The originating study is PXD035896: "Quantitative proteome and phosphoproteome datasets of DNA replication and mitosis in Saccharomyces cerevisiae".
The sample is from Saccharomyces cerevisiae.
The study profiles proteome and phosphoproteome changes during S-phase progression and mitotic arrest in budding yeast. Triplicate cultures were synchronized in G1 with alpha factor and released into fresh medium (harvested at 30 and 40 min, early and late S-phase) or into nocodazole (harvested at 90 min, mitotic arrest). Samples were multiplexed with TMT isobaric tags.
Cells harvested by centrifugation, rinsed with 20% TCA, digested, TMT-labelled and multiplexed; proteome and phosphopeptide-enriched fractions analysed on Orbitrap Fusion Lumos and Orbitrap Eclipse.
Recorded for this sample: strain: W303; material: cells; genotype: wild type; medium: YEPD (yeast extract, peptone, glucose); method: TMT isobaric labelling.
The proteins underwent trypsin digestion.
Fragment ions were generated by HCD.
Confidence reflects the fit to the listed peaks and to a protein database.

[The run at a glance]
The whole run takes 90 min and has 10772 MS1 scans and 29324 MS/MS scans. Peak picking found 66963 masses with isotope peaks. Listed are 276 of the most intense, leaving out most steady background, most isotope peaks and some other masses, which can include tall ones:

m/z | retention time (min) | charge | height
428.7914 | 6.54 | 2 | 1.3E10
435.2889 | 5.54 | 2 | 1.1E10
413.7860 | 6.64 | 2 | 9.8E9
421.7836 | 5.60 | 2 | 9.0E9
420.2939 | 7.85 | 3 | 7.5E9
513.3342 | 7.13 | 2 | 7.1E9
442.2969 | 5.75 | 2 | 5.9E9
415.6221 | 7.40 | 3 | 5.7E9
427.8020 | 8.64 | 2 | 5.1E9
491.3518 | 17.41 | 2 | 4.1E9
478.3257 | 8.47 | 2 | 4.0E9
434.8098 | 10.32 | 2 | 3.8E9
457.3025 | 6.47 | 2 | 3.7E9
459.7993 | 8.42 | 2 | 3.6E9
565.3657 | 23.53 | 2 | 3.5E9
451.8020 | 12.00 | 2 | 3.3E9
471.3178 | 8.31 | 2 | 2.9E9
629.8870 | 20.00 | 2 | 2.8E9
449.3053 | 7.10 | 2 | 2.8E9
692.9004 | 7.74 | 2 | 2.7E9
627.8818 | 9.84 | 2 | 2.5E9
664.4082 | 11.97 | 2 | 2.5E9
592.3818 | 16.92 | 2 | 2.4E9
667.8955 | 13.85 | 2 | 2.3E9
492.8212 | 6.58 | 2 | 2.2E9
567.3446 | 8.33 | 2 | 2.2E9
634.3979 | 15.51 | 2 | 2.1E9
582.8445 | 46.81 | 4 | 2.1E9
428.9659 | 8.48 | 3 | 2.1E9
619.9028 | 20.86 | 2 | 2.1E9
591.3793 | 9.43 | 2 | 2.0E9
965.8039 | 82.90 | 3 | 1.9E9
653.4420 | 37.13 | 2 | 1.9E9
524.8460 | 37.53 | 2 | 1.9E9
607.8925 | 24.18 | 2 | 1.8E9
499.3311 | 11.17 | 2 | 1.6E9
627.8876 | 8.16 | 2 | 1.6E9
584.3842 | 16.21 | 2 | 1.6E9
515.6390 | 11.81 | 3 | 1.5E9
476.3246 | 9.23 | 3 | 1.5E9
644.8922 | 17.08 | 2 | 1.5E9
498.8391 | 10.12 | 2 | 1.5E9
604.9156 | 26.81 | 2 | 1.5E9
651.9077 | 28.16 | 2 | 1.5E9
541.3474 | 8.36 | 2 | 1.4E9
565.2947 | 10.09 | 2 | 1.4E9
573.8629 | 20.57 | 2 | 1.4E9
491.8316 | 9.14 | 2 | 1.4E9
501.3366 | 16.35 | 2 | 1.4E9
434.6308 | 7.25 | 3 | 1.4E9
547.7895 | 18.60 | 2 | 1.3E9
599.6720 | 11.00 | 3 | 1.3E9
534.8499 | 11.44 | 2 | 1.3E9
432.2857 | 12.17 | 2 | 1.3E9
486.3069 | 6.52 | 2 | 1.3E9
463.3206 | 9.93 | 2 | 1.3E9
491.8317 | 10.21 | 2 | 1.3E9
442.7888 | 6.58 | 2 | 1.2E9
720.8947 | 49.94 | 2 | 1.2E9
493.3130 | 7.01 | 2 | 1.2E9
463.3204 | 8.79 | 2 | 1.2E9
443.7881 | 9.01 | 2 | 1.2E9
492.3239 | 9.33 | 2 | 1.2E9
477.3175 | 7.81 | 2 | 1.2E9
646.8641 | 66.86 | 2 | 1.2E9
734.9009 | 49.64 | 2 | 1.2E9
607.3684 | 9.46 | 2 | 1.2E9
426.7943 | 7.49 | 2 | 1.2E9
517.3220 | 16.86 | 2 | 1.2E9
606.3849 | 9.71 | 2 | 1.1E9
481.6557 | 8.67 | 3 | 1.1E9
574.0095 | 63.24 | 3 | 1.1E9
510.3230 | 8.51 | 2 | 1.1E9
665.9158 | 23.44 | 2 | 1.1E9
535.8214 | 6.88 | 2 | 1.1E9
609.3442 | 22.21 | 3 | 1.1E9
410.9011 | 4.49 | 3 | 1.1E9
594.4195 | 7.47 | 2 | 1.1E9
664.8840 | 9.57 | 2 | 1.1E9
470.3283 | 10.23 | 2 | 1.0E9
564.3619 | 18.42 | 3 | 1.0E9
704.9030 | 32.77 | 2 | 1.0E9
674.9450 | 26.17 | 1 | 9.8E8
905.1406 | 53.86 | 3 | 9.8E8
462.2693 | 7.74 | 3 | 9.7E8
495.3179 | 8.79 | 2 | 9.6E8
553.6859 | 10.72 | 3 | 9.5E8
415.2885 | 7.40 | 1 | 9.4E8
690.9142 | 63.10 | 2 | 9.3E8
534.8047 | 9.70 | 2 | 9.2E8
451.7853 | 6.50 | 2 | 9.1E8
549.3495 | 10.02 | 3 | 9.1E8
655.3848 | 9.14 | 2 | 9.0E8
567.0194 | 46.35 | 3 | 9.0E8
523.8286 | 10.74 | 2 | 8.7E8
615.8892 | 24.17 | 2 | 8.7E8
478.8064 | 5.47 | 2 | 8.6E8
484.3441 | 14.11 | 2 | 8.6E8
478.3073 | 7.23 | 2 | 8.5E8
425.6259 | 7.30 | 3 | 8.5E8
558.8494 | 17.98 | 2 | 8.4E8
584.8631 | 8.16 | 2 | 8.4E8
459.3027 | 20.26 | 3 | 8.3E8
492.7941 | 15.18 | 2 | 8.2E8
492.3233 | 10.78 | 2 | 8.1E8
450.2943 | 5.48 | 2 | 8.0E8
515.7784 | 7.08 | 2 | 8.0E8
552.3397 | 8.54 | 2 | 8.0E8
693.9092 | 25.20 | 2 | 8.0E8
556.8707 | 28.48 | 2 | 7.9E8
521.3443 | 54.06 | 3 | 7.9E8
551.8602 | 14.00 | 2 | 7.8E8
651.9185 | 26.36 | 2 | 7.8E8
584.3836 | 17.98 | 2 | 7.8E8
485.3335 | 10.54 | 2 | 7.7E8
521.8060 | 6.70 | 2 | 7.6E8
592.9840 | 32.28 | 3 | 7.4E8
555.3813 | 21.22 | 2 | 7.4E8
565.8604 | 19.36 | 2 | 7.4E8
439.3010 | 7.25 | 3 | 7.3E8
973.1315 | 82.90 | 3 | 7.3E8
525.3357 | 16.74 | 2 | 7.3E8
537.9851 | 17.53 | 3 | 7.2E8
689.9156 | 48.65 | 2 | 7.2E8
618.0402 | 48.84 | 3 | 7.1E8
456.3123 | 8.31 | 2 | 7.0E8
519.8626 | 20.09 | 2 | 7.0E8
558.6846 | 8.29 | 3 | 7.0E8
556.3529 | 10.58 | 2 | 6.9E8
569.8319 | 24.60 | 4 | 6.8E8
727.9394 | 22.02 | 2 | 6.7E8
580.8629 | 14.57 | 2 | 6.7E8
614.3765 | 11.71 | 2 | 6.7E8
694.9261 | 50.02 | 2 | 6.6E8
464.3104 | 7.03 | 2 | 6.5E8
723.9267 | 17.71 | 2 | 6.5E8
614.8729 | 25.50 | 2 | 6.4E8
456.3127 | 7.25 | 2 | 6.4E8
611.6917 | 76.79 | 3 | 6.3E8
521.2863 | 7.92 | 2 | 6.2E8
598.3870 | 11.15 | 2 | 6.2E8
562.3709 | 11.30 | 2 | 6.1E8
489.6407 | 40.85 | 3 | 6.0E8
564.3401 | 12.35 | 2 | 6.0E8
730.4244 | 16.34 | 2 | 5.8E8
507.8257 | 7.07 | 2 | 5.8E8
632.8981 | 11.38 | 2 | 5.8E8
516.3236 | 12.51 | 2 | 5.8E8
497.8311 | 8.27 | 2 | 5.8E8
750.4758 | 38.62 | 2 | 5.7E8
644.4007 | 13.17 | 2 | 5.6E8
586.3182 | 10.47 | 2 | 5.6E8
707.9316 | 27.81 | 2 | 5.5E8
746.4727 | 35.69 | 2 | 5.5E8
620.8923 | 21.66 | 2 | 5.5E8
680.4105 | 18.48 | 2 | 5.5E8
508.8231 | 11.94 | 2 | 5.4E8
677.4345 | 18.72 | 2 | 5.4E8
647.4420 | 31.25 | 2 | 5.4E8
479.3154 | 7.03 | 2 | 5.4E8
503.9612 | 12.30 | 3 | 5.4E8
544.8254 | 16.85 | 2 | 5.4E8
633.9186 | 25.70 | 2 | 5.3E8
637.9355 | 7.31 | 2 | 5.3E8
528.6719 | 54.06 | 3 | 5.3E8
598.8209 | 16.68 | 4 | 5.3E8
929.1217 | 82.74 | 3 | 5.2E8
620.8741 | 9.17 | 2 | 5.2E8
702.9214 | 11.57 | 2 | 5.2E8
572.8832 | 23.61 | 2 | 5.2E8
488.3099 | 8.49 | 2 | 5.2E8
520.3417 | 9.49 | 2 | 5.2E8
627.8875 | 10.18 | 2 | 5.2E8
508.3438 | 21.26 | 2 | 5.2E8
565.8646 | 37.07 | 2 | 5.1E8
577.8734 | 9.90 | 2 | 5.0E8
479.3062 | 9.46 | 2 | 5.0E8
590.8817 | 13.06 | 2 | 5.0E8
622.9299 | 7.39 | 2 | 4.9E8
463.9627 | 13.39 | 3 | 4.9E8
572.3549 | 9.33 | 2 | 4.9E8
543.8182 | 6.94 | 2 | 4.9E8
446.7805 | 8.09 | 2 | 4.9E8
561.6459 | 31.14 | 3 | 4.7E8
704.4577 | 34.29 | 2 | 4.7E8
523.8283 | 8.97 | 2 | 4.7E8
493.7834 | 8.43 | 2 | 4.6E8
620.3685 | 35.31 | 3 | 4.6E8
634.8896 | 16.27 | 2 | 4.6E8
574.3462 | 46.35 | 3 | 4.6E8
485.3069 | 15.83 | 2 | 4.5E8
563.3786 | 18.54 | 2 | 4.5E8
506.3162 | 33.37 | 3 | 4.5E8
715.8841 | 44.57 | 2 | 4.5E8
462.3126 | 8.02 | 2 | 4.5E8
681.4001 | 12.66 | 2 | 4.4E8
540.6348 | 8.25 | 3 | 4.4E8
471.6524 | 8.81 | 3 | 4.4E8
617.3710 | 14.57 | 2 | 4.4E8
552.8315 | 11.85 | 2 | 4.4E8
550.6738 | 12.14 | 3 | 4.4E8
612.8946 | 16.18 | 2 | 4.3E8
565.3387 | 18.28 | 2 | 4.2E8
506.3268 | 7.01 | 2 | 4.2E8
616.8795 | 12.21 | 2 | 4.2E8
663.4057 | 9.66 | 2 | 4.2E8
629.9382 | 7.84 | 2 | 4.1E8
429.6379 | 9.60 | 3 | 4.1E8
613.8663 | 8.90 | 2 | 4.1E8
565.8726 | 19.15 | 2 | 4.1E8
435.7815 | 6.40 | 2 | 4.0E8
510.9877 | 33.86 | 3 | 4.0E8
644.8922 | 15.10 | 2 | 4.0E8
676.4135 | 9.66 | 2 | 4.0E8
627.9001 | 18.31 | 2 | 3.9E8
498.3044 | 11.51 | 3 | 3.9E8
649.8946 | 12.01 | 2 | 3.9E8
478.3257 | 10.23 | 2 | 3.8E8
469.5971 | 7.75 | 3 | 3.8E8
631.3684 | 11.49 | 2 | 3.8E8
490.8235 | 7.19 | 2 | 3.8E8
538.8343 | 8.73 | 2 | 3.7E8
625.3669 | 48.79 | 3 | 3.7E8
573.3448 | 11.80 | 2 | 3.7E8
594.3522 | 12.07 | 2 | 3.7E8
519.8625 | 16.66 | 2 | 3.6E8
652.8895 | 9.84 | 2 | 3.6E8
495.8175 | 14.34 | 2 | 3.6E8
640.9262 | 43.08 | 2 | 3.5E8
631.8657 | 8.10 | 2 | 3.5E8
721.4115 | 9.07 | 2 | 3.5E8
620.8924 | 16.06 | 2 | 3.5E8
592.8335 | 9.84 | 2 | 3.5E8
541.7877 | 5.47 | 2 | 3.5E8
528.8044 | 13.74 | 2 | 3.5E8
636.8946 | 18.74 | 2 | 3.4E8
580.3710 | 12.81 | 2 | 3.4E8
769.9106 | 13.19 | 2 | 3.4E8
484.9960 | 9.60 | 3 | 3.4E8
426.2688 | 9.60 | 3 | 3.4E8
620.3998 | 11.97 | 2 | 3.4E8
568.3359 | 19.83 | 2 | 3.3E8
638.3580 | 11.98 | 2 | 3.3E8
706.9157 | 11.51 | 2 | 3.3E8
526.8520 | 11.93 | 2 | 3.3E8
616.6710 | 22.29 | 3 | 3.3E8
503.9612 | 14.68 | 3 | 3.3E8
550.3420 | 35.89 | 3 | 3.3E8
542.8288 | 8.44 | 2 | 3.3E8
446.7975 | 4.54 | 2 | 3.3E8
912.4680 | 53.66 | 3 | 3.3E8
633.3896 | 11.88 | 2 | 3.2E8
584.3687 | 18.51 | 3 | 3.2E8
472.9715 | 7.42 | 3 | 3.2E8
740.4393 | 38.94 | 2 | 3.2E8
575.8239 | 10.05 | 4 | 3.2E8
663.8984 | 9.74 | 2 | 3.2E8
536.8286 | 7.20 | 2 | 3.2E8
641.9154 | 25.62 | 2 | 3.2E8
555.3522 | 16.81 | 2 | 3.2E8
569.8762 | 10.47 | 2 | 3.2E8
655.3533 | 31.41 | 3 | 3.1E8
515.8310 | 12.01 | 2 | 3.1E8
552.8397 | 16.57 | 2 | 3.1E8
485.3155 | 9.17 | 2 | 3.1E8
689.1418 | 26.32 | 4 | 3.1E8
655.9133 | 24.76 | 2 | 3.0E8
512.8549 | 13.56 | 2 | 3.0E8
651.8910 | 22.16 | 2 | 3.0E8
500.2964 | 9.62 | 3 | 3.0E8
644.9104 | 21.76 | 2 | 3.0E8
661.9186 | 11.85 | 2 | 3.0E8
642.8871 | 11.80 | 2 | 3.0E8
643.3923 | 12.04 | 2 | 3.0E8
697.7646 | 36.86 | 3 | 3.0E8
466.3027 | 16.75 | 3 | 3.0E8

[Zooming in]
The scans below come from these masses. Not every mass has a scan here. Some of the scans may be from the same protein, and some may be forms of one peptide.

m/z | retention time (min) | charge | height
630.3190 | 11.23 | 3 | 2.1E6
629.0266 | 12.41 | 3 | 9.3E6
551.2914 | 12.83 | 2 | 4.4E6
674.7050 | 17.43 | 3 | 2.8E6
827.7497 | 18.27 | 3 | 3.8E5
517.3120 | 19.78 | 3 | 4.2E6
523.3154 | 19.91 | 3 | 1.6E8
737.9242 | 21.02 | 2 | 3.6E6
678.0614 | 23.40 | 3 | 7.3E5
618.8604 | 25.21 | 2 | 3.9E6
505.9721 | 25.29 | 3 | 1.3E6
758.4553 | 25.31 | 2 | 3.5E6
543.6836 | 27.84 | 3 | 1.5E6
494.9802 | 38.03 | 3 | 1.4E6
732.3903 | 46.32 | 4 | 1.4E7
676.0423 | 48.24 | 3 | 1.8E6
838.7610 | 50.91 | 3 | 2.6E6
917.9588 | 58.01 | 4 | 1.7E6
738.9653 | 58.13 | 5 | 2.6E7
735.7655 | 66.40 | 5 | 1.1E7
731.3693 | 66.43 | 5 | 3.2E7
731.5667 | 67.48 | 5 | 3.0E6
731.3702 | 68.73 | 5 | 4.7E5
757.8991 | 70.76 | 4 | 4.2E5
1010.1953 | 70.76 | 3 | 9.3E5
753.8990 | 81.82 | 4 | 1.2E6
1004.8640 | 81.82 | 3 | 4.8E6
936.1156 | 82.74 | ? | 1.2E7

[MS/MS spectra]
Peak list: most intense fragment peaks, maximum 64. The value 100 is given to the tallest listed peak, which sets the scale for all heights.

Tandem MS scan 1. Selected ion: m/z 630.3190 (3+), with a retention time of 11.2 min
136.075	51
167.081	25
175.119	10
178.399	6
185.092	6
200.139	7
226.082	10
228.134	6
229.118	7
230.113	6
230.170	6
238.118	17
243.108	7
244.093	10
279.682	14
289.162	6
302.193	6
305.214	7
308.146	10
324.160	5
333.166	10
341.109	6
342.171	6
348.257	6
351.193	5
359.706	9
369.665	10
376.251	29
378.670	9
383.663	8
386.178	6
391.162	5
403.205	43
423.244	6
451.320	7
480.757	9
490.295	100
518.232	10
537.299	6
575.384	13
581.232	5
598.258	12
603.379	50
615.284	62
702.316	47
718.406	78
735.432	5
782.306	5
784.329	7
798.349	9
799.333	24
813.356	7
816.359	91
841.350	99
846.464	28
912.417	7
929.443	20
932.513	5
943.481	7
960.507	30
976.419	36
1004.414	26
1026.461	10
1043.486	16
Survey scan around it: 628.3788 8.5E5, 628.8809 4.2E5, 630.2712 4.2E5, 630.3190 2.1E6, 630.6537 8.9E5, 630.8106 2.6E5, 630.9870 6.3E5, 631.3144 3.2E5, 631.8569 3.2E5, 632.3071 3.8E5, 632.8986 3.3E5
ID: (+304.21)-ANLDQNLNSPDNNR - 99%
Protein: Resistance to glucose repression protein 1 (REG1, Q00816)
Assignments:
167.081,SP-H2O internal
175.119,y1
185.092,SP internal
200.139,NL-CO internal
228.134,NL internal
229.118,LD internal
243.108,QN internal
244.093,DQ internal
289.162,y2
305.214,tag ion
308.146,y5²⁺
348.257,a1
376.251,b1
386.178,y3-NH3
403.205,y3
490.295,b2
518.232,y4
575.384,a3
598.258,y5-NH3
603.379,b3
615.284,y5
702.316,y6
718.406,b4
798.349,y7-H2O
799.333,y7-NH3
816.359,y7
846.464,b5
912.417,y8-NH3
929.443,y8
932.513,a6
943.481,b6-NH3
960.507,b6
1026.461,y9-NH3
1043.486,y9

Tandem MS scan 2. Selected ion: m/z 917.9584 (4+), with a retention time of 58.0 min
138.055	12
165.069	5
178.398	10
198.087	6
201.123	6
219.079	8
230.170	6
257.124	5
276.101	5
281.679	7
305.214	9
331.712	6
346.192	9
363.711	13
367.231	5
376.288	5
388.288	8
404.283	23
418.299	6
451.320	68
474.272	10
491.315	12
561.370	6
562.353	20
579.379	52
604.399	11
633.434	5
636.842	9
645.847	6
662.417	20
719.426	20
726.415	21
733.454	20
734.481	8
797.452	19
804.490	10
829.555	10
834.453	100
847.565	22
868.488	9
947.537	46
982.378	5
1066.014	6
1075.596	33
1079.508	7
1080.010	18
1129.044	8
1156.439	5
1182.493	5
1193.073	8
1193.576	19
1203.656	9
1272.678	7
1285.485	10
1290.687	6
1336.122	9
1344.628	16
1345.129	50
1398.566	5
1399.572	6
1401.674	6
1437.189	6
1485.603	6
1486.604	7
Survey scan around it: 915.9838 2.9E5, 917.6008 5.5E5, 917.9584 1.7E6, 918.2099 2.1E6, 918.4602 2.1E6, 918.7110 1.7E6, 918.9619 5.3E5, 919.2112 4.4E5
ID: (+304.21)-VSLDDLQQSIEEDEDHVQSTDIAAM(+15.99)QK(+304.21) - 99%
Protein: Elongation factor 1-beta (EFB1, P32471)
Assignments:
201.123,SL internal
219.079,AM(+15.99) internal
257.124,QQ internal
276.101,M(+15.99)Q internal
281.679,y2-NH3²⁺
305.214,tag ion
331.712,y3-CH4SO²⁺
363.711,y3²⁺
376.288,a1
404.283,b1
451.320,y1
491.315,b2
561.370,y2-H2O
562.353,y2-NH3
579.379,y2
604.399,b3
662.417,y3-CH4SO
719.426,b4
726.415,y3
733.454,y4-CH4SO
797.452,y4
804.490,y5-CH4SO
834.453,b5
868.488,y5
947.537,b6
1075.596,b7
1079.508,b16²⁺
1129.044,b17²⁺
1193.073,b18²⁺
1193.576,b18²⁺ iso1
1203.656,b8
1272.678,b9-H2O
1290.687,b9
1336.122,b21-NH3²⁺
1344.628,b21²⁺
1345.129,b21²⁺ iso1

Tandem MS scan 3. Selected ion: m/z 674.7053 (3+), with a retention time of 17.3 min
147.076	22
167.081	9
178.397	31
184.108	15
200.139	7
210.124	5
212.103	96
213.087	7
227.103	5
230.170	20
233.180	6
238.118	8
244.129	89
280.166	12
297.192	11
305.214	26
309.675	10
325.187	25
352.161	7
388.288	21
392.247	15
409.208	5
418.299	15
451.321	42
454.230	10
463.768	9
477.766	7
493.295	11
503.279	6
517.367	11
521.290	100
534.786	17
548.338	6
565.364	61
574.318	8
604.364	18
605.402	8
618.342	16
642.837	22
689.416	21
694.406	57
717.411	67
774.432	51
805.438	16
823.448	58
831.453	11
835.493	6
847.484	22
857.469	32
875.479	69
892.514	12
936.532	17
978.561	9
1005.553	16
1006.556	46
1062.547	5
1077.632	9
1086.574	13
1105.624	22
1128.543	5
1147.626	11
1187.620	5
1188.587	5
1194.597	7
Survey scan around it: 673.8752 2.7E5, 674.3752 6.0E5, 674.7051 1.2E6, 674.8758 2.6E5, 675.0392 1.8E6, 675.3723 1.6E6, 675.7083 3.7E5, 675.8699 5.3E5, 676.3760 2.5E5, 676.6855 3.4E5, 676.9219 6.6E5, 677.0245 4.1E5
ID: (+304.21)-SEPVGTPNIEENK(+304.21) - 99%
Protein: Chitin biosynthesis protein CHS5 (CHS5, Q12114)
Assignments:
184.108,PN-CO internal
212.103,PN internal
227.103,EP internal
305.214,tag ion
325.187,PNI internal
392.247,b1
451.321,y1
454.230,PNIE internal
493.295,a2
503.279,b2-H2O
521.290,b2
548.338,y2-NH3
565.364,y2
574.318,y7²⁺
618.342,b3
689.416,a4
694.406,y3
717.411,b4
774.432,b5
805.438,y4-H2O
823.448,y4
847.484,a6
857.469,b6-H2O
875.479,b6
936.532,y5
1086.574,b8
1147.626,y7

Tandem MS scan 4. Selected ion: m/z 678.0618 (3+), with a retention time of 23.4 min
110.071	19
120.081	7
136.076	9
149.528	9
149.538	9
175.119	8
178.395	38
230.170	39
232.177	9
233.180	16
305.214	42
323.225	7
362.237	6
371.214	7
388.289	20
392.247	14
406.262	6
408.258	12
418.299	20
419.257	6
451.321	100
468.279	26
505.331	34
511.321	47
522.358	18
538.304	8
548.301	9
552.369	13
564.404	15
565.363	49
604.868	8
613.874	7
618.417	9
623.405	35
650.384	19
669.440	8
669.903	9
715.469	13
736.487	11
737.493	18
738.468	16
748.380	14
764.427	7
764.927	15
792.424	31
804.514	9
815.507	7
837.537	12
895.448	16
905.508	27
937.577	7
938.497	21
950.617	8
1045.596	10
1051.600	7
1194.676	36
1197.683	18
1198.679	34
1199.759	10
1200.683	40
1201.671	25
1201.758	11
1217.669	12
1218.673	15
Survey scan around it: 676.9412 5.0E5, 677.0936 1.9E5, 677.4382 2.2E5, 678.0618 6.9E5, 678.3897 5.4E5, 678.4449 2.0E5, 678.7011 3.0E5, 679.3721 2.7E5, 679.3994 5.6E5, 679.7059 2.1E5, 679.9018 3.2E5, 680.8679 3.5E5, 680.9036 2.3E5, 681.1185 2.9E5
ID: (+304.21)-SIPINSATEHLNK(+304.21) - 99%
Protein: Resistance to glucose repression protein 1 (REG1, Q00816)
Assignments:
110.071,imm(H)
305.214,tag ion
392.247,b1
408.258,y4²⁺
451.321,y1
505.331,b2
565.363,y2
715.469,b4
764.427,y11²⁺
815.507,y4
1045.596,y6
1217.669,b9
1218.673,b9 iso1

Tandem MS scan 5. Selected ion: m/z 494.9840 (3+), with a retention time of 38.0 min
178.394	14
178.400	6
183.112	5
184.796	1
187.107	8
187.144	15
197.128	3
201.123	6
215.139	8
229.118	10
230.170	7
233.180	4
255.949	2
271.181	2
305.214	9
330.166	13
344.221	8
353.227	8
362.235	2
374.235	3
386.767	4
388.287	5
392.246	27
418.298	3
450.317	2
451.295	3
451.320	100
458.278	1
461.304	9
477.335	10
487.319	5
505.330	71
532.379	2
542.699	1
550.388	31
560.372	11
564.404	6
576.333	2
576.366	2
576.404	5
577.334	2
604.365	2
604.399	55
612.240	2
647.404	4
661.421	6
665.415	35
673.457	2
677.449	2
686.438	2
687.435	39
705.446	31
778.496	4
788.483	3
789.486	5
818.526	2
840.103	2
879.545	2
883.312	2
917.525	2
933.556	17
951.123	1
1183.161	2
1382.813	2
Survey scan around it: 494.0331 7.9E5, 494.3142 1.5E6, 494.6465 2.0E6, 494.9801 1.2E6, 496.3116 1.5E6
ID: (+304.21)-SIVTLDVK(+304.21) - 99%
Protein: Elongation factor 1-beta (EFB1, P32471)
Assignments:
183.112,VT-H2O internal
187.144,TL-CO internal
197.128,TL-H2O internal
201.123,VT internal
215.139,TL internal
229.118,LD internal
305.214,tag ion
330.166,TLD internal
392.246,b1
451.320,y1
477.335,a2
487.319,b2-H2O
505.330,b2
532.379,y2-H2O
550.388,y2
576.404,a3
604.399,b3
647.404,y3-H2O
665.415,y3
677.449,a4
687.435,b4-H2O
705.446,b4
778.496,y4
818.526,b5
879.545,y5
933.556,b6

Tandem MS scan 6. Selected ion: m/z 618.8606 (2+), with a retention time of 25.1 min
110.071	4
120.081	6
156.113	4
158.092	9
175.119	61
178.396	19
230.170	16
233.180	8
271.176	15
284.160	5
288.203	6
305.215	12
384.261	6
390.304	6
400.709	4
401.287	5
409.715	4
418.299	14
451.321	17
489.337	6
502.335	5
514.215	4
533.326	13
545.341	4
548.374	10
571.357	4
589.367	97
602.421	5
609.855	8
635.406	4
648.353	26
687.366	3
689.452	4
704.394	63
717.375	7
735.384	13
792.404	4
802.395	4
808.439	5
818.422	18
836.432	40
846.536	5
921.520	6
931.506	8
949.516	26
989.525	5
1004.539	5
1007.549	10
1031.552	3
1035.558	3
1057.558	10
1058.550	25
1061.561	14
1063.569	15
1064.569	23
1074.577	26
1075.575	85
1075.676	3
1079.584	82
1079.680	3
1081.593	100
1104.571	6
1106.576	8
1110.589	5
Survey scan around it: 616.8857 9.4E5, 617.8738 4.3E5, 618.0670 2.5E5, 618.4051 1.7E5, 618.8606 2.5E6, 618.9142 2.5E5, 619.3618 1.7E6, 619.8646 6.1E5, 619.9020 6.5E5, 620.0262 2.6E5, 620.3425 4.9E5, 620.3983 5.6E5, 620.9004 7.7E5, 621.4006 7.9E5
ID: (+304.21)-LDDSTLLR - 99%
Protein: SEC14 cytosolic factor (SEC14, P24280) (or a close relative)
Assignments:
158.092,y1-NH3
175.119,y1
271.176,y2-NH3
288.203,y2
305.215,tag ion
384.261,y3-NH3
390.304,a1
401.287,y3
418.299,b1
502.335,y4
533.326,b2
571.357,y5-H2O
589.367,y5
609.855,p-H2O²⁺
648.353,b3
687.366,y6-NH3
704.394,y6
717.375,b4-H2O
735.384,b4
802.395,y7-NH3
808.439,a5
818.422,b5-H2O
836.432,b5
921.520,a6
931.506,b6-H2O
949.516,b6

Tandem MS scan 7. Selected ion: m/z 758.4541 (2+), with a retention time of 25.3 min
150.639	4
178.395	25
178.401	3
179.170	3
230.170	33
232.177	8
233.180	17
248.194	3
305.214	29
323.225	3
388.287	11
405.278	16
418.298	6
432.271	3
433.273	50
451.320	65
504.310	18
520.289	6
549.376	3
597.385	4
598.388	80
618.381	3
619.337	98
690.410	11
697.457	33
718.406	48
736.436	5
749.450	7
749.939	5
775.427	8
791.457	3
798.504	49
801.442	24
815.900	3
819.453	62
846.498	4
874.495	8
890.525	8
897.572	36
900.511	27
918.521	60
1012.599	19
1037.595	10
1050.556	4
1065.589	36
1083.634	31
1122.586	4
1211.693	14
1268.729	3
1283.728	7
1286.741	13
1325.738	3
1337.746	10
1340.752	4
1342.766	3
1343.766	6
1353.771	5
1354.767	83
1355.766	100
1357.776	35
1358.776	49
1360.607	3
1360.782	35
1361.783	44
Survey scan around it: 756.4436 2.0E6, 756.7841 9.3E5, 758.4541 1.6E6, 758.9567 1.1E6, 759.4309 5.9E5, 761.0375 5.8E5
ID: (+304.21)-QADVTVFK(+304.21) - 99%
Protein: Elongation factor 1-beta (EFB1, P32471)
Assignments:
305.214,tag ion
405.278,a1
433.273,b1
451.320,y1
504.310,b2
598.388,y2
619.337,b3
690.410,a4
697.457,y3
718.406,b4
749.450,p-H2O²⁺
749.939,p-NH3²⁺
791.457,a5
798.504,y4
801.442,b5-H2O
819.453,b5
890.525,a6
897.572,y5
900.511,b6-H2O
918.521,b6
1012.599,y6
1037.595,a7
1065.589,b7
1083.634,y7

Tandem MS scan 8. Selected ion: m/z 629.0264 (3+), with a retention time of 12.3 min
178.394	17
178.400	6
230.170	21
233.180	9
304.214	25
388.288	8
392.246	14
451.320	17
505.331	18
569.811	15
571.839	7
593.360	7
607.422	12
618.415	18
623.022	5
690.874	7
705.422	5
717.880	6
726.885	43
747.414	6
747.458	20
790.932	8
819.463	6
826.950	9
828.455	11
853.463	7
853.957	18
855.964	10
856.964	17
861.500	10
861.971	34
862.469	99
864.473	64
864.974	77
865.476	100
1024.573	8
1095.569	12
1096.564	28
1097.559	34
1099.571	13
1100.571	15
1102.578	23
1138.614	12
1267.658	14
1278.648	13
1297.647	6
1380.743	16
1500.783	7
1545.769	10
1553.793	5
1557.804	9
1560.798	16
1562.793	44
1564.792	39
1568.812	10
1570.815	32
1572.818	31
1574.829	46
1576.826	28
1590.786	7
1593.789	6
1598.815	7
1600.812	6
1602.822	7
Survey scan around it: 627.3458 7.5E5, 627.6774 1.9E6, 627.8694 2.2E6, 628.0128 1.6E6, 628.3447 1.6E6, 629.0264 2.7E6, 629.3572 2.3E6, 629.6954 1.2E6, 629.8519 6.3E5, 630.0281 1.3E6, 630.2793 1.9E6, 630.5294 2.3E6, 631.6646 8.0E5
ID: (+304.21)-SILENSTNDRK(+304.21) - 99%
Protein: Resistance to glucose repression protein 1 (REG1, Q00816)
Assignments:
304.214,y2²⁺
392.246,b1
451.320,y1
505.331,b2
569.811,y7²⁺
607.422,y2
618.415,b3
623.022,p-H2O³⁺
690.874,y9²⁺
705.422,y3-NH3
717.880,b10²⁺
747.414,y10²⁺
747.458,b4
819.463,y4-NH3
861.500,b5
1024.573,y6
1138.614,y7
1267.658,y8
1278.648,b9
1380.743,y9

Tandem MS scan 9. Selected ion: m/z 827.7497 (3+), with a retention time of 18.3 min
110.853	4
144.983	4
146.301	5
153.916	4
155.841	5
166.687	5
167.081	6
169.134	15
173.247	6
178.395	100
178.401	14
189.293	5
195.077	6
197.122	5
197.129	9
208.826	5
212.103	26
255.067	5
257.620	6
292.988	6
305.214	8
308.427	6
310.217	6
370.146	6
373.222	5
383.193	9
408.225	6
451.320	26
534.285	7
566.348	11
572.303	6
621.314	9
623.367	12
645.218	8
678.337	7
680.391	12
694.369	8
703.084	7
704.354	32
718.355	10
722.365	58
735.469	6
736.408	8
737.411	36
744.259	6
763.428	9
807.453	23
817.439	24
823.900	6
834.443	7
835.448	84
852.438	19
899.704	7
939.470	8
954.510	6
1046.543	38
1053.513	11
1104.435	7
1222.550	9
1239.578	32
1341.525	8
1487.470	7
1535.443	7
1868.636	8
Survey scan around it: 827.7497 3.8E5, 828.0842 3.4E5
ID: (+304.21)-DNSTIPNPVGENSN(+0.98)GGGDK(+304.21) - 99%
Protein: Resistance to glucose repression protein 1 (REG1, Q00816)
Assignments:
169.134,PV-CO internal
197.129,PV internal
212.103,PN internal
305.214,tag ion
383.193,PVGE internal
408.225,PNPV internal
451.320,y1
534.285,b2
566.348,y2
621.314,b3
623.367,y3
680.391,y4
694.369,a4
704.354,b4-H2O
718.355,y12²⁺
722.365,b4
737.411,y5
807.453,a5
817.439,b5-H2O
823.900,y14²⁺
835.448,b5
852.438,y6
939.470,y7
1046.543,b7
1053.513,y8
1222.550,y10-NH3
1239.578,y10

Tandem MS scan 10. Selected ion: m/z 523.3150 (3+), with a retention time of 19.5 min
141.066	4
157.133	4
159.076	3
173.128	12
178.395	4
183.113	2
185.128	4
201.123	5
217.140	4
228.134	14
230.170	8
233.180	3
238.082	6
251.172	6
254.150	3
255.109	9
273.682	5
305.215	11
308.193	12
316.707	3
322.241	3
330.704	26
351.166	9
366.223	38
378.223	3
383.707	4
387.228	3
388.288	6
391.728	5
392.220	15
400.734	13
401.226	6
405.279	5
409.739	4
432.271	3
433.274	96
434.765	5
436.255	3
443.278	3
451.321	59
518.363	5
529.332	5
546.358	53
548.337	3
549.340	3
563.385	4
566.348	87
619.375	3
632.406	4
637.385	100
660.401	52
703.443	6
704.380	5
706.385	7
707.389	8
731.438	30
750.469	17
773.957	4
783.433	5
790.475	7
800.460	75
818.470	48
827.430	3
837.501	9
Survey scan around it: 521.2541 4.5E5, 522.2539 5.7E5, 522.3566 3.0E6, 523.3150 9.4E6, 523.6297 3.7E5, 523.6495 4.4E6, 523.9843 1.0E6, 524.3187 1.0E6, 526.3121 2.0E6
ID: (+304.21)-QLNASLADK(+304.21) - 99%
Protein: Elongation factor 1-beta (EFB1, P32471)
Assignments:
141.066,AS-H2O internal
157.133,LA-CO internal
159.076,AS internal
173.128,SL-CO internal
183.113,SL-H2O internal
185.128,LA internal
201.123,SL internal
228.134,LN internal
305.215,tag ion
405.279,a1
433.274,b1
451.321,y1
518.363,a2
529.332,b2-NH3
546.358,b2
548.337,y2-H2O
566.348,y2
619.375,y3-H2O
632.406,a3
637.385,y3
660.401,b3
703.443,a4
731.438,b4
750.469,y4
790.475,a5
800.460,b5-H2O
818.470,b5
837.501,y5

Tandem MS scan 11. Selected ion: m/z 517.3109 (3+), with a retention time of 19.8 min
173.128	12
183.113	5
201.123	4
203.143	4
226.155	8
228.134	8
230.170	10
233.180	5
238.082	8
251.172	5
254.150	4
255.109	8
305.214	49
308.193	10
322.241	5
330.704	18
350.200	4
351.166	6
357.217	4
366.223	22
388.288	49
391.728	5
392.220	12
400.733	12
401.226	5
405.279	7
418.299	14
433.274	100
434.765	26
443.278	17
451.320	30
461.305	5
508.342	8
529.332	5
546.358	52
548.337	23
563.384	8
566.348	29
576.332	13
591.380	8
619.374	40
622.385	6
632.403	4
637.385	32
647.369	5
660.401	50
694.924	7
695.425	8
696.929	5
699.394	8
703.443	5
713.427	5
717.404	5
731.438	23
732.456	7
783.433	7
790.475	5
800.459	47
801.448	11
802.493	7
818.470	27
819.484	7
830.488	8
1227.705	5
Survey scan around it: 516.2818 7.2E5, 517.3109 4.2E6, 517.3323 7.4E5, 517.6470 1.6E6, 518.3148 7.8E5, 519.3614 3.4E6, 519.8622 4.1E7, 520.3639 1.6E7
Relative to scan 10, the neutral mass is about 18.01 Da lighter. Shared peaks include that scan's b1, b2, b3, b4, y1, y2 and y3. Shifted by that mass: scan 10's b5 to 800.459, y5 to 819.484.
ID: (+304.21)-QLNAS(-18.01)LADK(+304.21) - 75% or (+304.21)-QLNASLAD(-18.01)K(+304.21) - 5%
Same sequence; the site is what is uncertain.
Protein: Elongation factor 1-beta (EFB1, P32471), if the peptide is right
Assignments (top candidate):
183.113,S(-18.01)L internal
228.134,LN internal
254.150,AS(-18.01)L internal
255.109,NAS(-18.01) internal
305.214,tag ion
405.279,a1
433.274,b1
451.320,y1
529.332,b2-NH3
546.358,b2
548.337,y2-H2O
566.348,y2
619.374,y3-H2O
632.403,a3
637.385,y3
660.401,b3
703.443,a4
713.427,b4-H2O
731.438,b4
732.456,y4-H2O
783.433,b5-NH3
800.459,b5
819.484,y5

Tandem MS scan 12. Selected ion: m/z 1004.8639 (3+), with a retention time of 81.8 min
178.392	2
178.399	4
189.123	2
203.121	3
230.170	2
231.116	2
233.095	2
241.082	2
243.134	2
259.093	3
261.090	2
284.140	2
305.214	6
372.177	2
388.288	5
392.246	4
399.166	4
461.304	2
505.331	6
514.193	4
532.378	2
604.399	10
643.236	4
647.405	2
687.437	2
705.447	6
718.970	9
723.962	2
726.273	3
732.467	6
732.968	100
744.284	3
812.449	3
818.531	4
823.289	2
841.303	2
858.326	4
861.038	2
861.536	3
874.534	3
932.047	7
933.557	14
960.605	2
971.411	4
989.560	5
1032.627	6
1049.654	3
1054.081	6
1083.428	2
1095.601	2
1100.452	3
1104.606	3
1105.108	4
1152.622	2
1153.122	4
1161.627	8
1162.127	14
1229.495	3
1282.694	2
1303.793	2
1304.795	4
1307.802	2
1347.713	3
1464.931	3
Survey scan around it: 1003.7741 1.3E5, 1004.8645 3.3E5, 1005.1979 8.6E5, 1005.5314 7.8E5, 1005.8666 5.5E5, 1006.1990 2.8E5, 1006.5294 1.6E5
Relative to scan 5, the neutral mass is about 1529.64 Da heavier. The peaks in common include scan 5's b1, b2, b3, b4, b5 and b6.
ID: (+304.21)-SIVTLDVK(+304.21)PWDDETNLEEMVA - 99%
Protein: Elongation factor 1-beta (EFB1, P32471)
Assignments:
189.123,y2
203.121,MV-CO internal
231.116,MV internal
233.095,EM-CO internal
241.082,EE-H2O internal
243.134,LE internal
259.093,EE internal
261.090,EM internal
284.140,PW internal
305.214,tag ion
372.177,LEE internal
392.246,b1
399.166,PWD internal
505.331,b2
514.193,PWDD internal
532.378,VK(+304.21) internal
604.399,b3
643.236,PWDDE internal
647.405,DVK(+304.21) internal
687.437,b4-H2O
705.447,b4
723.962,b8-H2O²⁺
732.968,b8²⁺
744.284,PWDDET internal
818.531,b5
874.534,b10²⁺
932.047,b11²⁺
933.557,b6
989.560,b12²⁺
1032.627,b7
1054.081,b13²⁺
1095.601,b14-H2O²⁺
1104.606,b14²⁺
1105.108,b14²⁺ iso1
1152.622,b15-H2O²⁺
1153.122,b15-NH3²⁺
1161.627,b15²⁺
1162.127,b15²⁺ iso1
1282.694,b17²⁺
1464.931,b8

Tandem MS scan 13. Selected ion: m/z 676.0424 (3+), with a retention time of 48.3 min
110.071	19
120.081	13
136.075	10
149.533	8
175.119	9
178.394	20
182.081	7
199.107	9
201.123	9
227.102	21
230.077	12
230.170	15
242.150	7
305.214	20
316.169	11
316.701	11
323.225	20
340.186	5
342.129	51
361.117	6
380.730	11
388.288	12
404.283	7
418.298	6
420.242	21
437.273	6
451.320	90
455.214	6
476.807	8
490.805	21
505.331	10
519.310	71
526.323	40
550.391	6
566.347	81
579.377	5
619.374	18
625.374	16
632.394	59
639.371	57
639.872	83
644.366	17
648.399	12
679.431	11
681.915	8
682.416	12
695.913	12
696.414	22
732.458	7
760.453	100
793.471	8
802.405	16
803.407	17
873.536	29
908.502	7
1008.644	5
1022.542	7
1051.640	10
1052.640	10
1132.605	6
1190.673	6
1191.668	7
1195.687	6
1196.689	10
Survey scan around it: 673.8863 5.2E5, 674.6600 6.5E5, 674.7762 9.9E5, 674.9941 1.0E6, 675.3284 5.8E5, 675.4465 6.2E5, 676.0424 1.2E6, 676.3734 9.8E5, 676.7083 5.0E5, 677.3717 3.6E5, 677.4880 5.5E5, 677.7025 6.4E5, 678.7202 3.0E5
ID: (+304.21)-DVIQIMNDNIDK(+304.21) - 99%
Protein: Vacuolar v-SNARE NYV1 (NYV1, Q12255)
Assignments:
305.214,tag ion
361.117,MND internal
420.242,b1
451.320,y1
519.310,b2
566.347,y2
632.394,b3
679.431,y3
732.458,a4
760.453,b4
793.471,y4
873.536,b5
908.502,y5
1022.542,y6

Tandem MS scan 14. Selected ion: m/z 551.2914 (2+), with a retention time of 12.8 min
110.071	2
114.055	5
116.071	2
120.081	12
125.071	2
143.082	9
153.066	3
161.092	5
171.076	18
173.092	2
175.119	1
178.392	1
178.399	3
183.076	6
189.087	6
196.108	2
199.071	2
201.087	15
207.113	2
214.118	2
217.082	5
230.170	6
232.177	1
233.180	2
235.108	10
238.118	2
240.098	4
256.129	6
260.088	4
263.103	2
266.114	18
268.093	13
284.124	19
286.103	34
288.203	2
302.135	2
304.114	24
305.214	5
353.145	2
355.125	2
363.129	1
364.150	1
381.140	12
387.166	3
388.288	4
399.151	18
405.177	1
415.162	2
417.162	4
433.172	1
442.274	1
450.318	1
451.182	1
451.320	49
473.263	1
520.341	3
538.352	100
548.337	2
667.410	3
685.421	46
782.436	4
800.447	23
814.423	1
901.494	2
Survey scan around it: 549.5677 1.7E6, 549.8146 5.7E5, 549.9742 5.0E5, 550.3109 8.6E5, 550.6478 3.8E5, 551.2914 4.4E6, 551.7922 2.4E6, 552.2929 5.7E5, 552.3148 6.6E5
ID: (+42.01)-ASTDFSK(+304.21) - 99%
Protein: Elongation factor 1-beta (EFB1, P32471)
Assignments:
114.055,b1
120.081,imm(F)
161.092,ST-CO internal
171.076,ST-H2O internal
173.092,a2
183.076,b2-H2O
189.087,ST internal
199.071,TD-H2O internal
201.087,b2
207.113,FS-CO internal
217.082,TD internal
235.108,FS internal
263.103,DF internal
284.124,b3-H2O
286.103,STD-H2O internal
302.135,b3
304.114,STD internal
305.214,tag ion
364.150,TDF internal
399.151,b4-H2O
417.162,b4
451.182,STDF internal
451.320,y1
520.341,y2-H2O
538.352,y2
667.410,y3-H2O
685.421,y3
782.436,y4-H2O
800.447,y4
901.494,y5

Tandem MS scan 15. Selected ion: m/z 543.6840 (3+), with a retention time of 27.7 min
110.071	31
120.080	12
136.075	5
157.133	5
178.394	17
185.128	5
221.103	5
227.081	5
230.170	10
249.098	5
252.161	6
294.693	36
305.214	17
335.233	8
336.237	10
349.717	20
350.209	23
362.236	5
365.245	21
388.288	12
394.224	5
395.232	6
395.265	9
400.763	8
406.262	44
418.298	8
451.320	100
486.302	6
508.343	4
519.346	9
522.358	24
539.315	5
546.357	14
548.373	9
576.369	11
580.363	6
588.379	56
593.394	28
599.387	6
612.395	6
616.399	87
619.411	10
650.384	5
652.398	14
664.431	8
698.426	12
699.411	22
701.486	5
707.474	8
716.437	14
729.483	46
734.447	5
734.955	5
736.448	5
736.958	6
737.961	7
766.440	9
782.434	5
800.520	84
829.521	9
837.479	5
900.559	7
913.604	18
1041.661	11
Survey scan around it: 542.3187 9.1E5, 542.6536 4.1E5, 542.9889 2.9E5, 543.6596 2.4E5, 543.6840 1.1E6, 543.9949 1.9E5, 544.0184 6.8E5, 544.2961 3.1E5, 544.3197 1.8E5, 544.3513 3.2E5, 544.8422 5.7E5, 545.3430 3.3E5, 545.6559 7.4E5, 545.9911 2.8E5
ID: (+304.21)-TPLLAIQHK(+304.21) - 99%
Protein: Resistance to glucose repression protein 1 (REG1, Q00816)
Assignments:
110.071,imm(H)
157.133,LA-CO internal
185.128,LA internal
294.693,y2²⁺
305.214,tag ion
350.209,y3-NH3²⁺
395.265,PLLA internal
406.262,b1
451.320,y1
588.379,y2
612.395,y8²⁺
616.399,b3
698.426,y3-H2O
699.411,y3-NH3
701.486,a4
716.437,y3
729.483,b4
800.520,b5
829.521,y4
900.559,y5
913.604,b6
1041.661,b7

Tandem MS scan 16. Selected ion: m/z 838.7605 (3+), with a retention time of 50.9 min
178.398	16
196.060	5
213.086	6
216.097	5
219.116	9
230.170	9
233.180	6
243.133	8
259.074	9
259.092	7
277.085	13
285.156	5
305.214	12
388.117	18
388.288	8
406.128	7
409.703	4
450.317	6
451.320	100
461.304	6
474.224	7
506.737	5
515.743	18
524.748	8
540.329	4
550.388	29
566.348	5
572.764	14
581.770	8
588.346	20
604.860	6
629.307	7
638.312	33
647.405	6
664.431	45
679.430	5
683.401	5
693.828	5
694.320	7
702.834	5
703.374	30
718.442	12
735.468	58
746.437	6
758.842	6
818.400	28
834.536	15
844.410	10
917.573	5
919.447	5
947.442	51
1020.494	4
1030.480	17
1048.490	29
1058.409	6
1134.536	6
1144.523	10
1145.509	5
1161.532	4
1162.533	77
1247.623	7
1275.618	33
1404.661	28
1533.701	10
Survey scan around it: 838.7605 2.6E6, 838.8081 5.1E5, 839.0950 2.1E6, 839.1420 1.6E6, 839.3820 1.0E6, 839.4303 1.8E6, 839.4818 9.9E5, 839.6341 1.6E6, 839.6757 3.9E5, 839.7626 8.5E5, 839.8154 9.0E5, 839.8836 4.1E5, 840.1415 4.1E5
ID: (+304.21)-PWDDETNLEEM(+15.99)VANVK(+304.21) - 99%
Protein: Elongation factor 1-beta (EFB1, P32471)
Assignments:
216.097,TN internal
243.133,LE internal
259.074,EM(+15.99)-H2O internal
259.092,EE internal
277.085,EM(+15.99) internal
285.156,VAN internal
305.214,tag ion
388.117,EEM(+15.99)-H2O internal
406.128,EEM(+15.99) internal
451.320,y1
550.388,y2
588.346,b2
647.405,y3-NH3
664.431,y3
703.374,b3
718.442,y4-NH3
735.468,y4
818.400,b4
834.536,y5
917.573,y6-CH4SO
919.447,a5
947.442,b5
1020.494,a6
1030.480,b6-H2O
1048.490,b6
1134.536,a7
1144.523,b7-H2O
1145.509,b7-NH3
1162.533,b7
1247.623,a8
1275.618,b8
1404.661,b9
1533.701,b10

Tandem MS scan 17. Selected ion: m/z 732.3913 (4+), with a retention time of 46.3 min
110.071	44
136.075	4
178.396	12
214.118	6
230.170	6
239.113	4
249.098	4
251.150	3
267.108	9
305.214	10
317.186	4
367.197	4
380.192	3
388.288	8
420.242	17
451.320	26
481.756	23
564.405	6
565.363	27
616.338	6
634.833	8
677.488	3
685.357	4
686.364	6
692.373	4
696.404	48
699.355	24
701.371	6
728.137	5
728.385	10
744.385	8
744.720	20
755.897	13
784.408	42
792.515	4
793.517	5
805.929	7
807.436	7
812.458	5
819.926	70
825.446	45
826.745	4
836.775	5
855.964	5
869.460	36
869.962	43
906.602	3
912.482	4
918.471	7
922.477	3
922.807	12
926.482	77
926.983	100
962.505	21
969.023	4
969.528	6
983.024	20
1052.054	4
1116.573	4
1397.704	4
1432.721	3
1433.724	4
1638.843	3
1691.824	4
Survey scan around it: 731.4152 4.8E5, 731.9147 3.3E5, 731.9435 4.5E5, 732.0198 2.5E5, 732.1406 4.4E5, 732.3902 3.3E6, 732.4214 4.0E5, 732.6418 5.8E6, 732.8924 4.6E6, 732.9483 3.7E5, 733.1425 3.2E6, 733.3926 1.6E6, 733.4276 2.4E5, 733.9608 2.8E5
ID: (+304.21)-DGRPVYFEELGAVNLHEMNK(+304.21) - 99%
Protein: SEC14 cytosolic factor (SEC14, P24280)
Assignments:
110.071,imm(H)
136.075,imm(Y)
214.118,VN internal
239.113,HE-CO internal
249.098,HE-H2O internal
251.150,LH internal
267.108,HE internal
305.214,tag ion
317.186,b3²⁺
380.192,LHE internal
420.242,b1
451.320,y1
481.756,y5²⁺
565.363,y2
616.338,b3-NH3
634.833,b8²⁺
696.404,y3
699.355,b9²⁺
701.371,b16³⁺
728.137,p-NH3⁴⁺
728.385,p-NH3⁴⁺ iso1
744.385,b17³⁺
744.720,b17³⁺ iso1
755.897,b10²⁺
784.408,b11²⁺
807.436,y4-H2O
812.458,b5-NH3
819.926,b12²⁺
825.446,y4
869.460,b13²⁺
869.962,b13²⁺ iso1
926.482,b14²⁺
926.983,b14²⁺ iso1
962.505,y5
983.024,b15²⁺
1397.704,b9
1638.843,b12

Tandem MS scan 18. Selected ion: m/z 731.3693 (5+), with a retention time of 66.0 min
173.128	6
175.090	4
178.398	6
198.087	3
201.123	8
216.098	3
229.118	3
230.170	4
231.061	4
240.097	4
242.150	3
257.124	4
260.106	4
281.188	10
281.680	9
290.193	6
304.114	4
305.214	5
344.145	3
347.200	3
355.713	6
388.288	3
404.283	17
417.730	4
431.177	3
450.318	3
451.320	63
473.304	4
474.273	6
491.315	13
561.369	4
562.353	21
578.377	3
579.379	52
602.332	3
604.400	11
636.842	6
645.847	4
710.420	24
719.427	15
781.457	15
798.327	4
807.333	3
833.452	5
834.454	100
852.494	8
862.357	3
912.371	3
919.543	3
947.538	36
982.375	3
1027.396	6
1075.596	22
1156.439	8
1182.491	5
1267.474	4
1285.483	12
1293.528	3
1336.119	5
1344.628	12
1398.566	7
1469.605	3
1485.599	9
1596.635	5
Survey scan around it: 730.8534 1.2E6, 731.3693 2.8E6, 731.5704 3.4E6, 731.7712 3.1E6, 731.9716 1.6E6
Compared with scan 2, this peptide measures about 15.99 Da lighter. Recurring here: scan 2's b3, b4, b5, b6, b7, b21²⁺, y1 and y2. Moved by the same mass, divided by the ion's charge: scan 2's y3 to 710.420, y3²⁺ to 355.713, y4 to 781.457, y5 to 852.494.
ID: (+304.21)-VSLDDLQQSIEEDEDHVQSTDIAAMQK(+304.21) - 99%
Protein: Elongation factor 1-beta (EFB1, P32471)
Assignments:
173.128,SL-CO internal
198.087,QS-H2O internal
201.123,SL internal
216.098,QS internal
229.118,LD internal
231.061,DD internal
242.150,LQ internal
257.124,QQ internal
260.106,MQ internal
281.680,y2-NH3²⁺
290.193,y2²⁺
304.114,STD internal
305.214,tag ion
344.145,LDD internal
347.200,y3-NH3²⁺
355.713,y3²⁺
404.283,b1
431.177,SLDD internal
451.320,y1
473.304,b2-H2O
491.315,b2
561.369,y2-H2O
562.353,y2-NH3
579.379,y2
604.400,b3
710.420,y3
719.427,b4
781.457,y4
834.454,b5
852.494,y5
919.543,a6
947.538,b6
1075.596,b7
1336.119,b21-NH3²⁺
1344.628,b21²⁺

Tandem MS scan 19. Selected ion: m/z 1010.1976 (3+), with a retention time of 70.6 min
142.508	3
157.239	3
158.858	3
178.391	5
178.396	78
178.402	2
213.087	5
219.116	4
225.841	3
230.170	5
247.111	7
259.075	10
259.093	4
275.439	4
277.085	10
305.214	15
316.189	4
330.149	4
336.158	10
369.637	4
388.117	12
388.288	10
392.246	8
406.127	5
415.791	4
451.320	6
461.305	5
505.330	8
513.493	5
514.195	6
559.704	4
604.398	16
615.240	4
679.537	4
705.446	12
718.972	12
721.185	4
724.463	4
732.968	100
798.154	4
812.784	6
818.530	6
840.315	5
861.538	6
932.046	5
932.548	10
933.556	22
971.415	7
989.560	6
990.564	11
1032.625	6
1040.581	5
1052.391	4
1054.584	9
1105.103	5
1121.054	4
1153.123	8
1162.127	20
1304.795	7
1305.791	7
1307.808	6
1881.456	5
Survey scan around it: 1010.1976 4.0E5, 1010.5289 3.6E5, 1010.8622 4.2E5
Relative to scan 12, this peptide measures about 16.00 Da heavier. The peaks in common include scan 12's b3, b4, b5, b6, b7, b8²⁺, b11²⁺ and b12²⁺.
ID: (+304.21)-SIVTLDVK(+304.21)PWDDETNLEEM(+15.99)VA - 99%
Protein: Elongation factor 1-beta (EFB1, P32471)
Assignments:
305.214,tag ion
336.158,y3
388.117,EEM(+15.99)-H2O internal
392.246,b1
406.127,EEM(+15.99) internal
505.330,b2
514.195,PWDD internal
604.398,b3
705.446,b4
732.968,b8²⁺
818.530,b5
932.046,b11²⁺
932.548,b11²⁺ iso1
933.556,b6
989.560,b12²⁺
1032.625,b7
1153.123,b15-NH3²⁺

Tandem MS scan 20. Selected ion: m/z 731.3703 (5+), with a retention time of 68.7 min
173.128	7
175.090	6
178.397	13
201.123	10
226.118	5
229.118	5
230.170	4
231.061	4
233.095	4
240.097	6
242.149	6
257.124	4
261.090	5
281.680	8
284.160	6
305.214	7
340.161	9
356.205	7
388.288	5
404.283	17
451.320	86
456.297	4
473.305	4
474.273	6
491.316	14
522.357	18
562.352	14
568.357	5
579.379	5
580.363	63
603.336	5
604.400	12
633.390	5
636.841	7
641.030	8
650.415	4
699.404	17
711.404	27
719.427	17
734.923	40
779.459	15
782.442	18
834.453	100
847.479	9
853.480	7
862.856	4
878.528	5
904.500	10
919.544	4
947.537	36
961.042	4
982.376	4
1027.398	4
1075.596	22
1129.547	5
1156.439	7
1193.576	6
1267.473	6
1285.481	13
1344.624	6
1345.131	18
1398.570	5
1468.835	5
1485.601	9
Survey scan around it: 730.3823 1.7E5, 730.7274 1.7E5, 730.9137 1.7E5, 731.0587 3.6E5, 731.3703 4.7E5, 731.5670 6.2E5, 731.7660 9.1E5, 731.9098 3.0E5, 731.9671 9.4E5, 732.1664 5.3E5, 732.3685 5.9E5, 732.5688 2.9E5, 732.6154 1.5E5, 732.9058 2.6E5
Same precursor as scan 18, but 3 min later. Recurring here: scan 18's b3, b4, b5, b6, b7, b21²⁺, y1 and y2.
ID: (+304.21)-VSLDDLQQSIEEDEDHVQSTDIAAMQK(+304.21) - 85%
Protein: Elongation factor 1-beta (EFB1, P32471)
Assignments:
173.128,SL-CO internal
201.123,SL internal
229.118,LD internal
231.061,DD internal
242.149,LQ internal
257.124,QQ internal
281.680,y2-NH3²⁺
305.214,tag ion
404.283,b1
451.320,y1
473.305,b2-H2O
491.316,b2
562.352,y2-NH3
579.379,y2
604.400,b3
719.427,b4
834.453,b5
919.544,a6
947.537,b6
1075.596,b7
1344.624,b21²⁺
1345.131,y21-NH3²⁺

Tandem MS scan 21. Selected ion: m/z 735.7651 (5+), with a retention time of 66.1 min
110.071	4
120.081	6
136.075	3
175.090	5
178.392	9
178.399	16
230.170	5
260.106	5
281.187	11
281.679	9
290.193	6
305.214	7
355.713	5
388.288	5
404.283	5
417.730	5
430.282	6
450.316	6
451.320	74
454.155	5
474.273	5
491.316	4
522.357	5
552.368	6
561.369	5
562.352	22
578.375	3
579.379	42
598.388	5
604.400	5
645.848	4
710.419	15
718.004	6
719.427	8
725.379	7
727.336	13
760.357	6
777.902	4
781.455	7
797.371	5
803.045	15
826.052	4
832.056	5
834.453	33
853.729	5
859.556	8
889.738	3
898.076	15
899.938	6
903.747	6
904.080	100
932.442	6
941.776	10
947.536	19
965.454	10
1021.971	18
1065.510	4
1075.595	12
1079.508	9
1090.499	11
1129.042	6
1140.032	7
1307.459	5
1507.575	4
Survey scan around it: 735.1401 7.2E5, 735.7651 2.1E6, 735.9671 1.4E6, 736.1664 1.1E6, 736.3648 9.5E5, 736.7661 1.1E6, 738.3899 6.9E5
Compared with scan 20, the neutral mass is about 21.97 Da heavier. The peaks in common include that scan's b2, b3, b4, b5, b6, b7, y1 and y2.
ID: (+304.21)-VSLDDLQQSIEEDEDHVQSTDIAAMQK(+304.21) + a sodium ion in place of a proton (+21.982 Da) (site open) - 90%
Protein: Elongation factor 1-beta (EFB1, P32471)
Assignments:
110.071,imm(H)
260.106,MQ internal
281.679,y2-NH3²⁺
290.193,y2²⁺
305.214,tag ion
355.713,y3²⁺
404.283,b1
451.320,y1
491.316,b2
561.369,y2-H2O
562.352,y2-NH3
579.379,y2
604.400,b3
710.419,y3
719.427,b4
781.455,y4
834.453,b5
947.536,b6
1075.595,b7
1090.499,b16²⁺
1140.032,b17²⁺

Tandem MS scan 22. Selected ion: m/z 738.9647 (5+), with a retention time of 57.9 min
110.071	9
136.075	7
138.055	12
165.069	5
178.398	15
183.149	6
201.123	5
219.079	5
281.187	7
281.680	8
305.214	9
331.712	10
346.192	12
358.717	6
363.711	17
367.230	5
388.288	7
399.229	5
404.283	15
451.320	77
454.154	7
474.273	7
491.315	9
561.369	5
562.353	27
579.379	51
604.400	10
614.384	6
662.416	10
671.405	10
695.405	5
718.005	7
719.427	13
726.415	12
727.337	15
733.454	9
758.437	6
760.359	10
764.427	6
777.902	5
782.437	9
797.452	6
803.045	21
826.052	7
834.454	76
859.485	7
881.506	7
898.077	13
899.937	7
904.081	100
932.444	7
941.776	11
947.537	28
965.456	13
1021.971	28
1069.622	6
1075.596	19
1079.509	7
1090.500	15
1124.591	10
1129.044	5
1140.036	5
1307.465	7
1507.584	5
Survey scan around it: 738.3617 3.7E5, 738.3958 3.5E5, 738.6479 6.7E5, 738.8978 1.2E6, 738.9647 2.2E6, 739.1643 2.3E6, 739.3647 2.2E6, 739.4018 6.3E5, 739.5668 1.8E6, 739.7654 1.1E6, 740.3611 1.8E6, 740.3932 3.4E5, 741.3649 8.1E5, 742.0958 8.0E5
Relative to scan 21, this peptide measures about 16.00 Da heavier. Shared peaks include that scan's b4, b5, b6, b7, b16²⁺, b17²⁺, y1 and y2. Shifted by that mass, divided by the ion's charge: that scan's y3 to 726.415, y3²⁺ to 363.711, y4 to 797.452.
ID: (+304.21)-VSLDDLQQSIEEDEDHVQSTDIAAM(+15.99)QK(+304.21) + a sodium ion in place of a proton (+21.982 Da) (site open) - 90%
Protein: Elongation factor 1-beta (EFB1, P32471)
Assignments:
110.071,imm(H)
201.123,SL internal
219.079,AM(+15.99) internal
281.680,y2-NH3²⁺
305.214,tag ion
331.712,y3-CH4SO²⁺
363.711,y3²⁺
367.230,y4-CH4SO²⁺
399.229,y4²⁺
404.283,b1
451.320,y1
491.315,b2
561.369,y2-H2O
562.353,y2-NH3
579.379,y2
604.400,b3
662.416,y3-CH4SO
719.427,b4
726.415,y3
733.454,y4-CH4SO
797.452,y4
834.454,b5
947.537,b6
1075.596,b7
1090.500,b16²⁺
1140.036,b17²⁺

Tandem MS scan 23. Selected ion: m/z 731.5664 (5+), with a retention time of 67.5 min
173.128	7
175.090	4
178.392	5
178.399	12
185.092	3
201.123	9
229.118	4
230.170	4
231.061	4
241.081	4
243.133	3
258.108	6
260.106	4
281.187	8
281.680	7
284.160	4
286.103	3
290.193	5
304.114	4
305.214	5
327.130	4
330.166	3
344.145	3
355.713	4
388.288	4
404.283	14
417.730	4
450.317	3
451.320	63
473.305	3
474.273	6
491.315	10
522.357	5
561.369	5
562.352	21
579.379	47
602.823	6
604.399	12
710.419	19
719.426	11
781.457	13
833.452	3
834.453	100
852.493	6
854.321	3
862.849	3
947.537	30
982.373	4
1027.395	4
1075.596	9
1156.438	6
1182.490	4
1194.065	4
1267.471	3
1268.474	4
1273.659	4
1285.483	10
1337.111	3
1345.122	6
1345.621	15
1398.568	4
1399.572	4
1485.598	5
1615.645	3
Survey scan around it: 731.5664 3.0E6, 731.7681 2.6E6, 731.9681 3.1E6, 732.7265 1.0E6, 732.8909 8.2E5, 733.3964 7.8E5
Against scan 20, this peptide measures about 0.98 Da heavier. Recurring here: scan 20's b2, b3, b4, b5, b6, b7, y1 and y2. Shifted by that mass, divided by the ion's charge: scan 20's b21²⁺ to 1345.122.
ID: (+304.21)-VSLDDLQQ(+0.98)SIEEDEDHVQSTDIAAMQK(+304.21) - 90%
Protein: Elongation factor 1-beta (EFB1, P32471)
Assignments:
173.128,SL-CO internal
201.123,SL internal
229.118,LD internal
231.061,DD internal
243.133,IE internal
258.108,QQ(+0.98) internal
260.106,MQ internal
281.680,y2-NH3²⁺
286.103,STD-H2O internal
290.193,y2²⁺
304.114,STD internal
305.214,tag ion
330.166,Q(+0.98)SI internal
344.145,LDD internal
355.713,y3²⁺
404.283,b1
451.320,y1
473.305,b2-H2O
491.315,b2
561.369,y2-H2O
562.352,y2-NH3
579.379,y2
604.399,b3
710.419,y3
719.426,b4
781.457,y4
834.453,b5
852.493,y5
947.537,b6
1075.596,b7
1273.659,b9-H2O
1345.122,b21²⁺
1345.621,y21-NH3²⁺

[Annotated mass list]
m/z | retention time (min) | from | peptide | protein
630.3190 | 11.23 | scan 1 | (+304.21)-ANLDQNLNSPDNNR | REG1
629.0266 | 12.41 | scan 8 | (+304.21)-SILENSTNDRK(+304.21) | REG1
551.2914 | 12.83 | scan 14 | (+42.01)-ASTDFSK(+304.21) | EFB1
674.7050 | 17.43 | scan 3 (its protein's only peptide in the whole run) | (+304.21)-SEPVGTPNIEENK(+304.21) | CHS5 (rests on one peptide)
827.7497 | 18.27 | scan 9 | (+304.21)-DNSTIPNPVGENSN(+0.98)GGGDK(+304.21) | REG1
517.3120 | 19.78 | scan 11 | (+304.21)-QLNAS(-18.01)LADK(+304.21) (uncertain) | EFB1, if the peptide is right
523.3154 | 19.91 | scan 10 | (+304.21)-QLNASLADK(+304.21) | EFB1
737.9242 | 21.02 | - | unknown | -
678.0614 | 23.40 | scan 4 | (+304.21)-SIPINSATEHLNK(+304.21) | REG1
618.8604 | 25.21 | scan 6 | (+304.21)-LDDSTLLR | SEC14 (or a close relative)
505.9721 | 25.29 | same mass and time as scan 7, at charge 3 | (+304.21)-QADVTVFK(+304.21) | EFB1
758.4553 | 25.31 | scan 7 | (+304.21)-QADVTVFK(+304.21) | EFB1
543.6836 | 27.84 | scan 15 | (+304.21)-TPLLAIQHK(+304.21) | REG1
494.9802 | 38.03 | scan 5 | (+304.21)-SIVTLDVK(+304.21) | EFB1
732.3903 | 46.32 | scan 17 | (+304.21)-DGRPVYFEELGAVNLHEMNK(+304.21) | SEC14
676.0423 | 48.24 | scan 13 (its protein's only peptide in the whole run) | (+304.21)-DVIQIMNDNIDK(+304.21) | NYV1 (rests on one peptide)
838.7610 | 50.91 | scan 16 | (+304.21)-PWDDETNLEEM(+15.99)VANVK(+304.21) | EFB1
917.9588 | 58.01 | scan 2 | (+304.21)-VSLDDLQQSIEEDEDHVQSTDIAAM(+15.99)QK(+304.21) | EFB1
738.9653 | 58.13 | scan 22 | (+304.21)-VSLDDLQQSIEEDEDHVQSTDIAAM(+15.99)QK(+304.21) with a sodium ion in place of a proton (+21.982 Da); the site is not settled | EFB1
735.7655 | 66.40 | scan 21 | (+304.21)-VSLDDLQQSIEEDEDHVQSTDIAAMQK(+304.21) plus a sodium ion in place of a proton (+21.982 Da), site not determined | EFB1
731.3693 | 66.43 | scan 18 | (+304.21)-VSLDDLQQSIEEDEDHVQSTDIAAMQK(+304.21) | EFB1
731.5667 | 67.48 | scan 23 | (+304.21)-VSLDDLQQ(+0.98)SIEEDEDHVQSTDIAAMQK(+304.21) | EFB1
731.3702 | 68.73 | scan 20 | (+304.21)-VSLDDLQQSIEEDEDHVQSTDIAAMQK(+304.21) | EFB1
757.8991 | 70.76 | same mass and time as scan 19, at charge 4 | (+304.21)-SIVTLDVK(+304.21)PWDDETNLEEM(+15.99)VA | EFB1
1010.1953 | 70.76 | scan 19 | (+304.21)-SIVTLDVK(+304.21)PWDDETNLEEM(+15.99)VA | EFB1
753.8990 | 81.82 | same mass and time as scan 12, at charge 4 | (+304.21)-SIVTLDVK(+304.21)PWDDETNLEEMVA | EFB1
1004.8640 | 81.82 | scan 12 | (+304.21)-SIVTLDVK(+304.21)PWDDETNLEEMVA | EFB1
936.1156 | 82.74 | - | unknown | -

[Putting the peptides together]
- Scans 1, 4, 8, 9 and 15: 5 peptides of Resistance to glucose repression protein 1 (REG1, Q00816). These scans cover residues 359-377, 402-426 and 514-535 of its 1014 residues.
- Scans 2, 5, 7, 10, 12, 14, 16, 18, 19, 20, 21, 22 and 23: 7 peptides of Elongation factor 1-beta (EFB1, P32471). These scans cover residues 2-8, 14-22, 32-39, 121-144 and 179-205 of its 206 residues. Scan 11 may belong here too.
- Scans 6 and 17: 2 peptides of SEC14 cytosolic factor (SEC14, P24280). These scans cover residues 53-60 and 117-136 of its 304 residues. 1 of the peptides could also come from a close relative.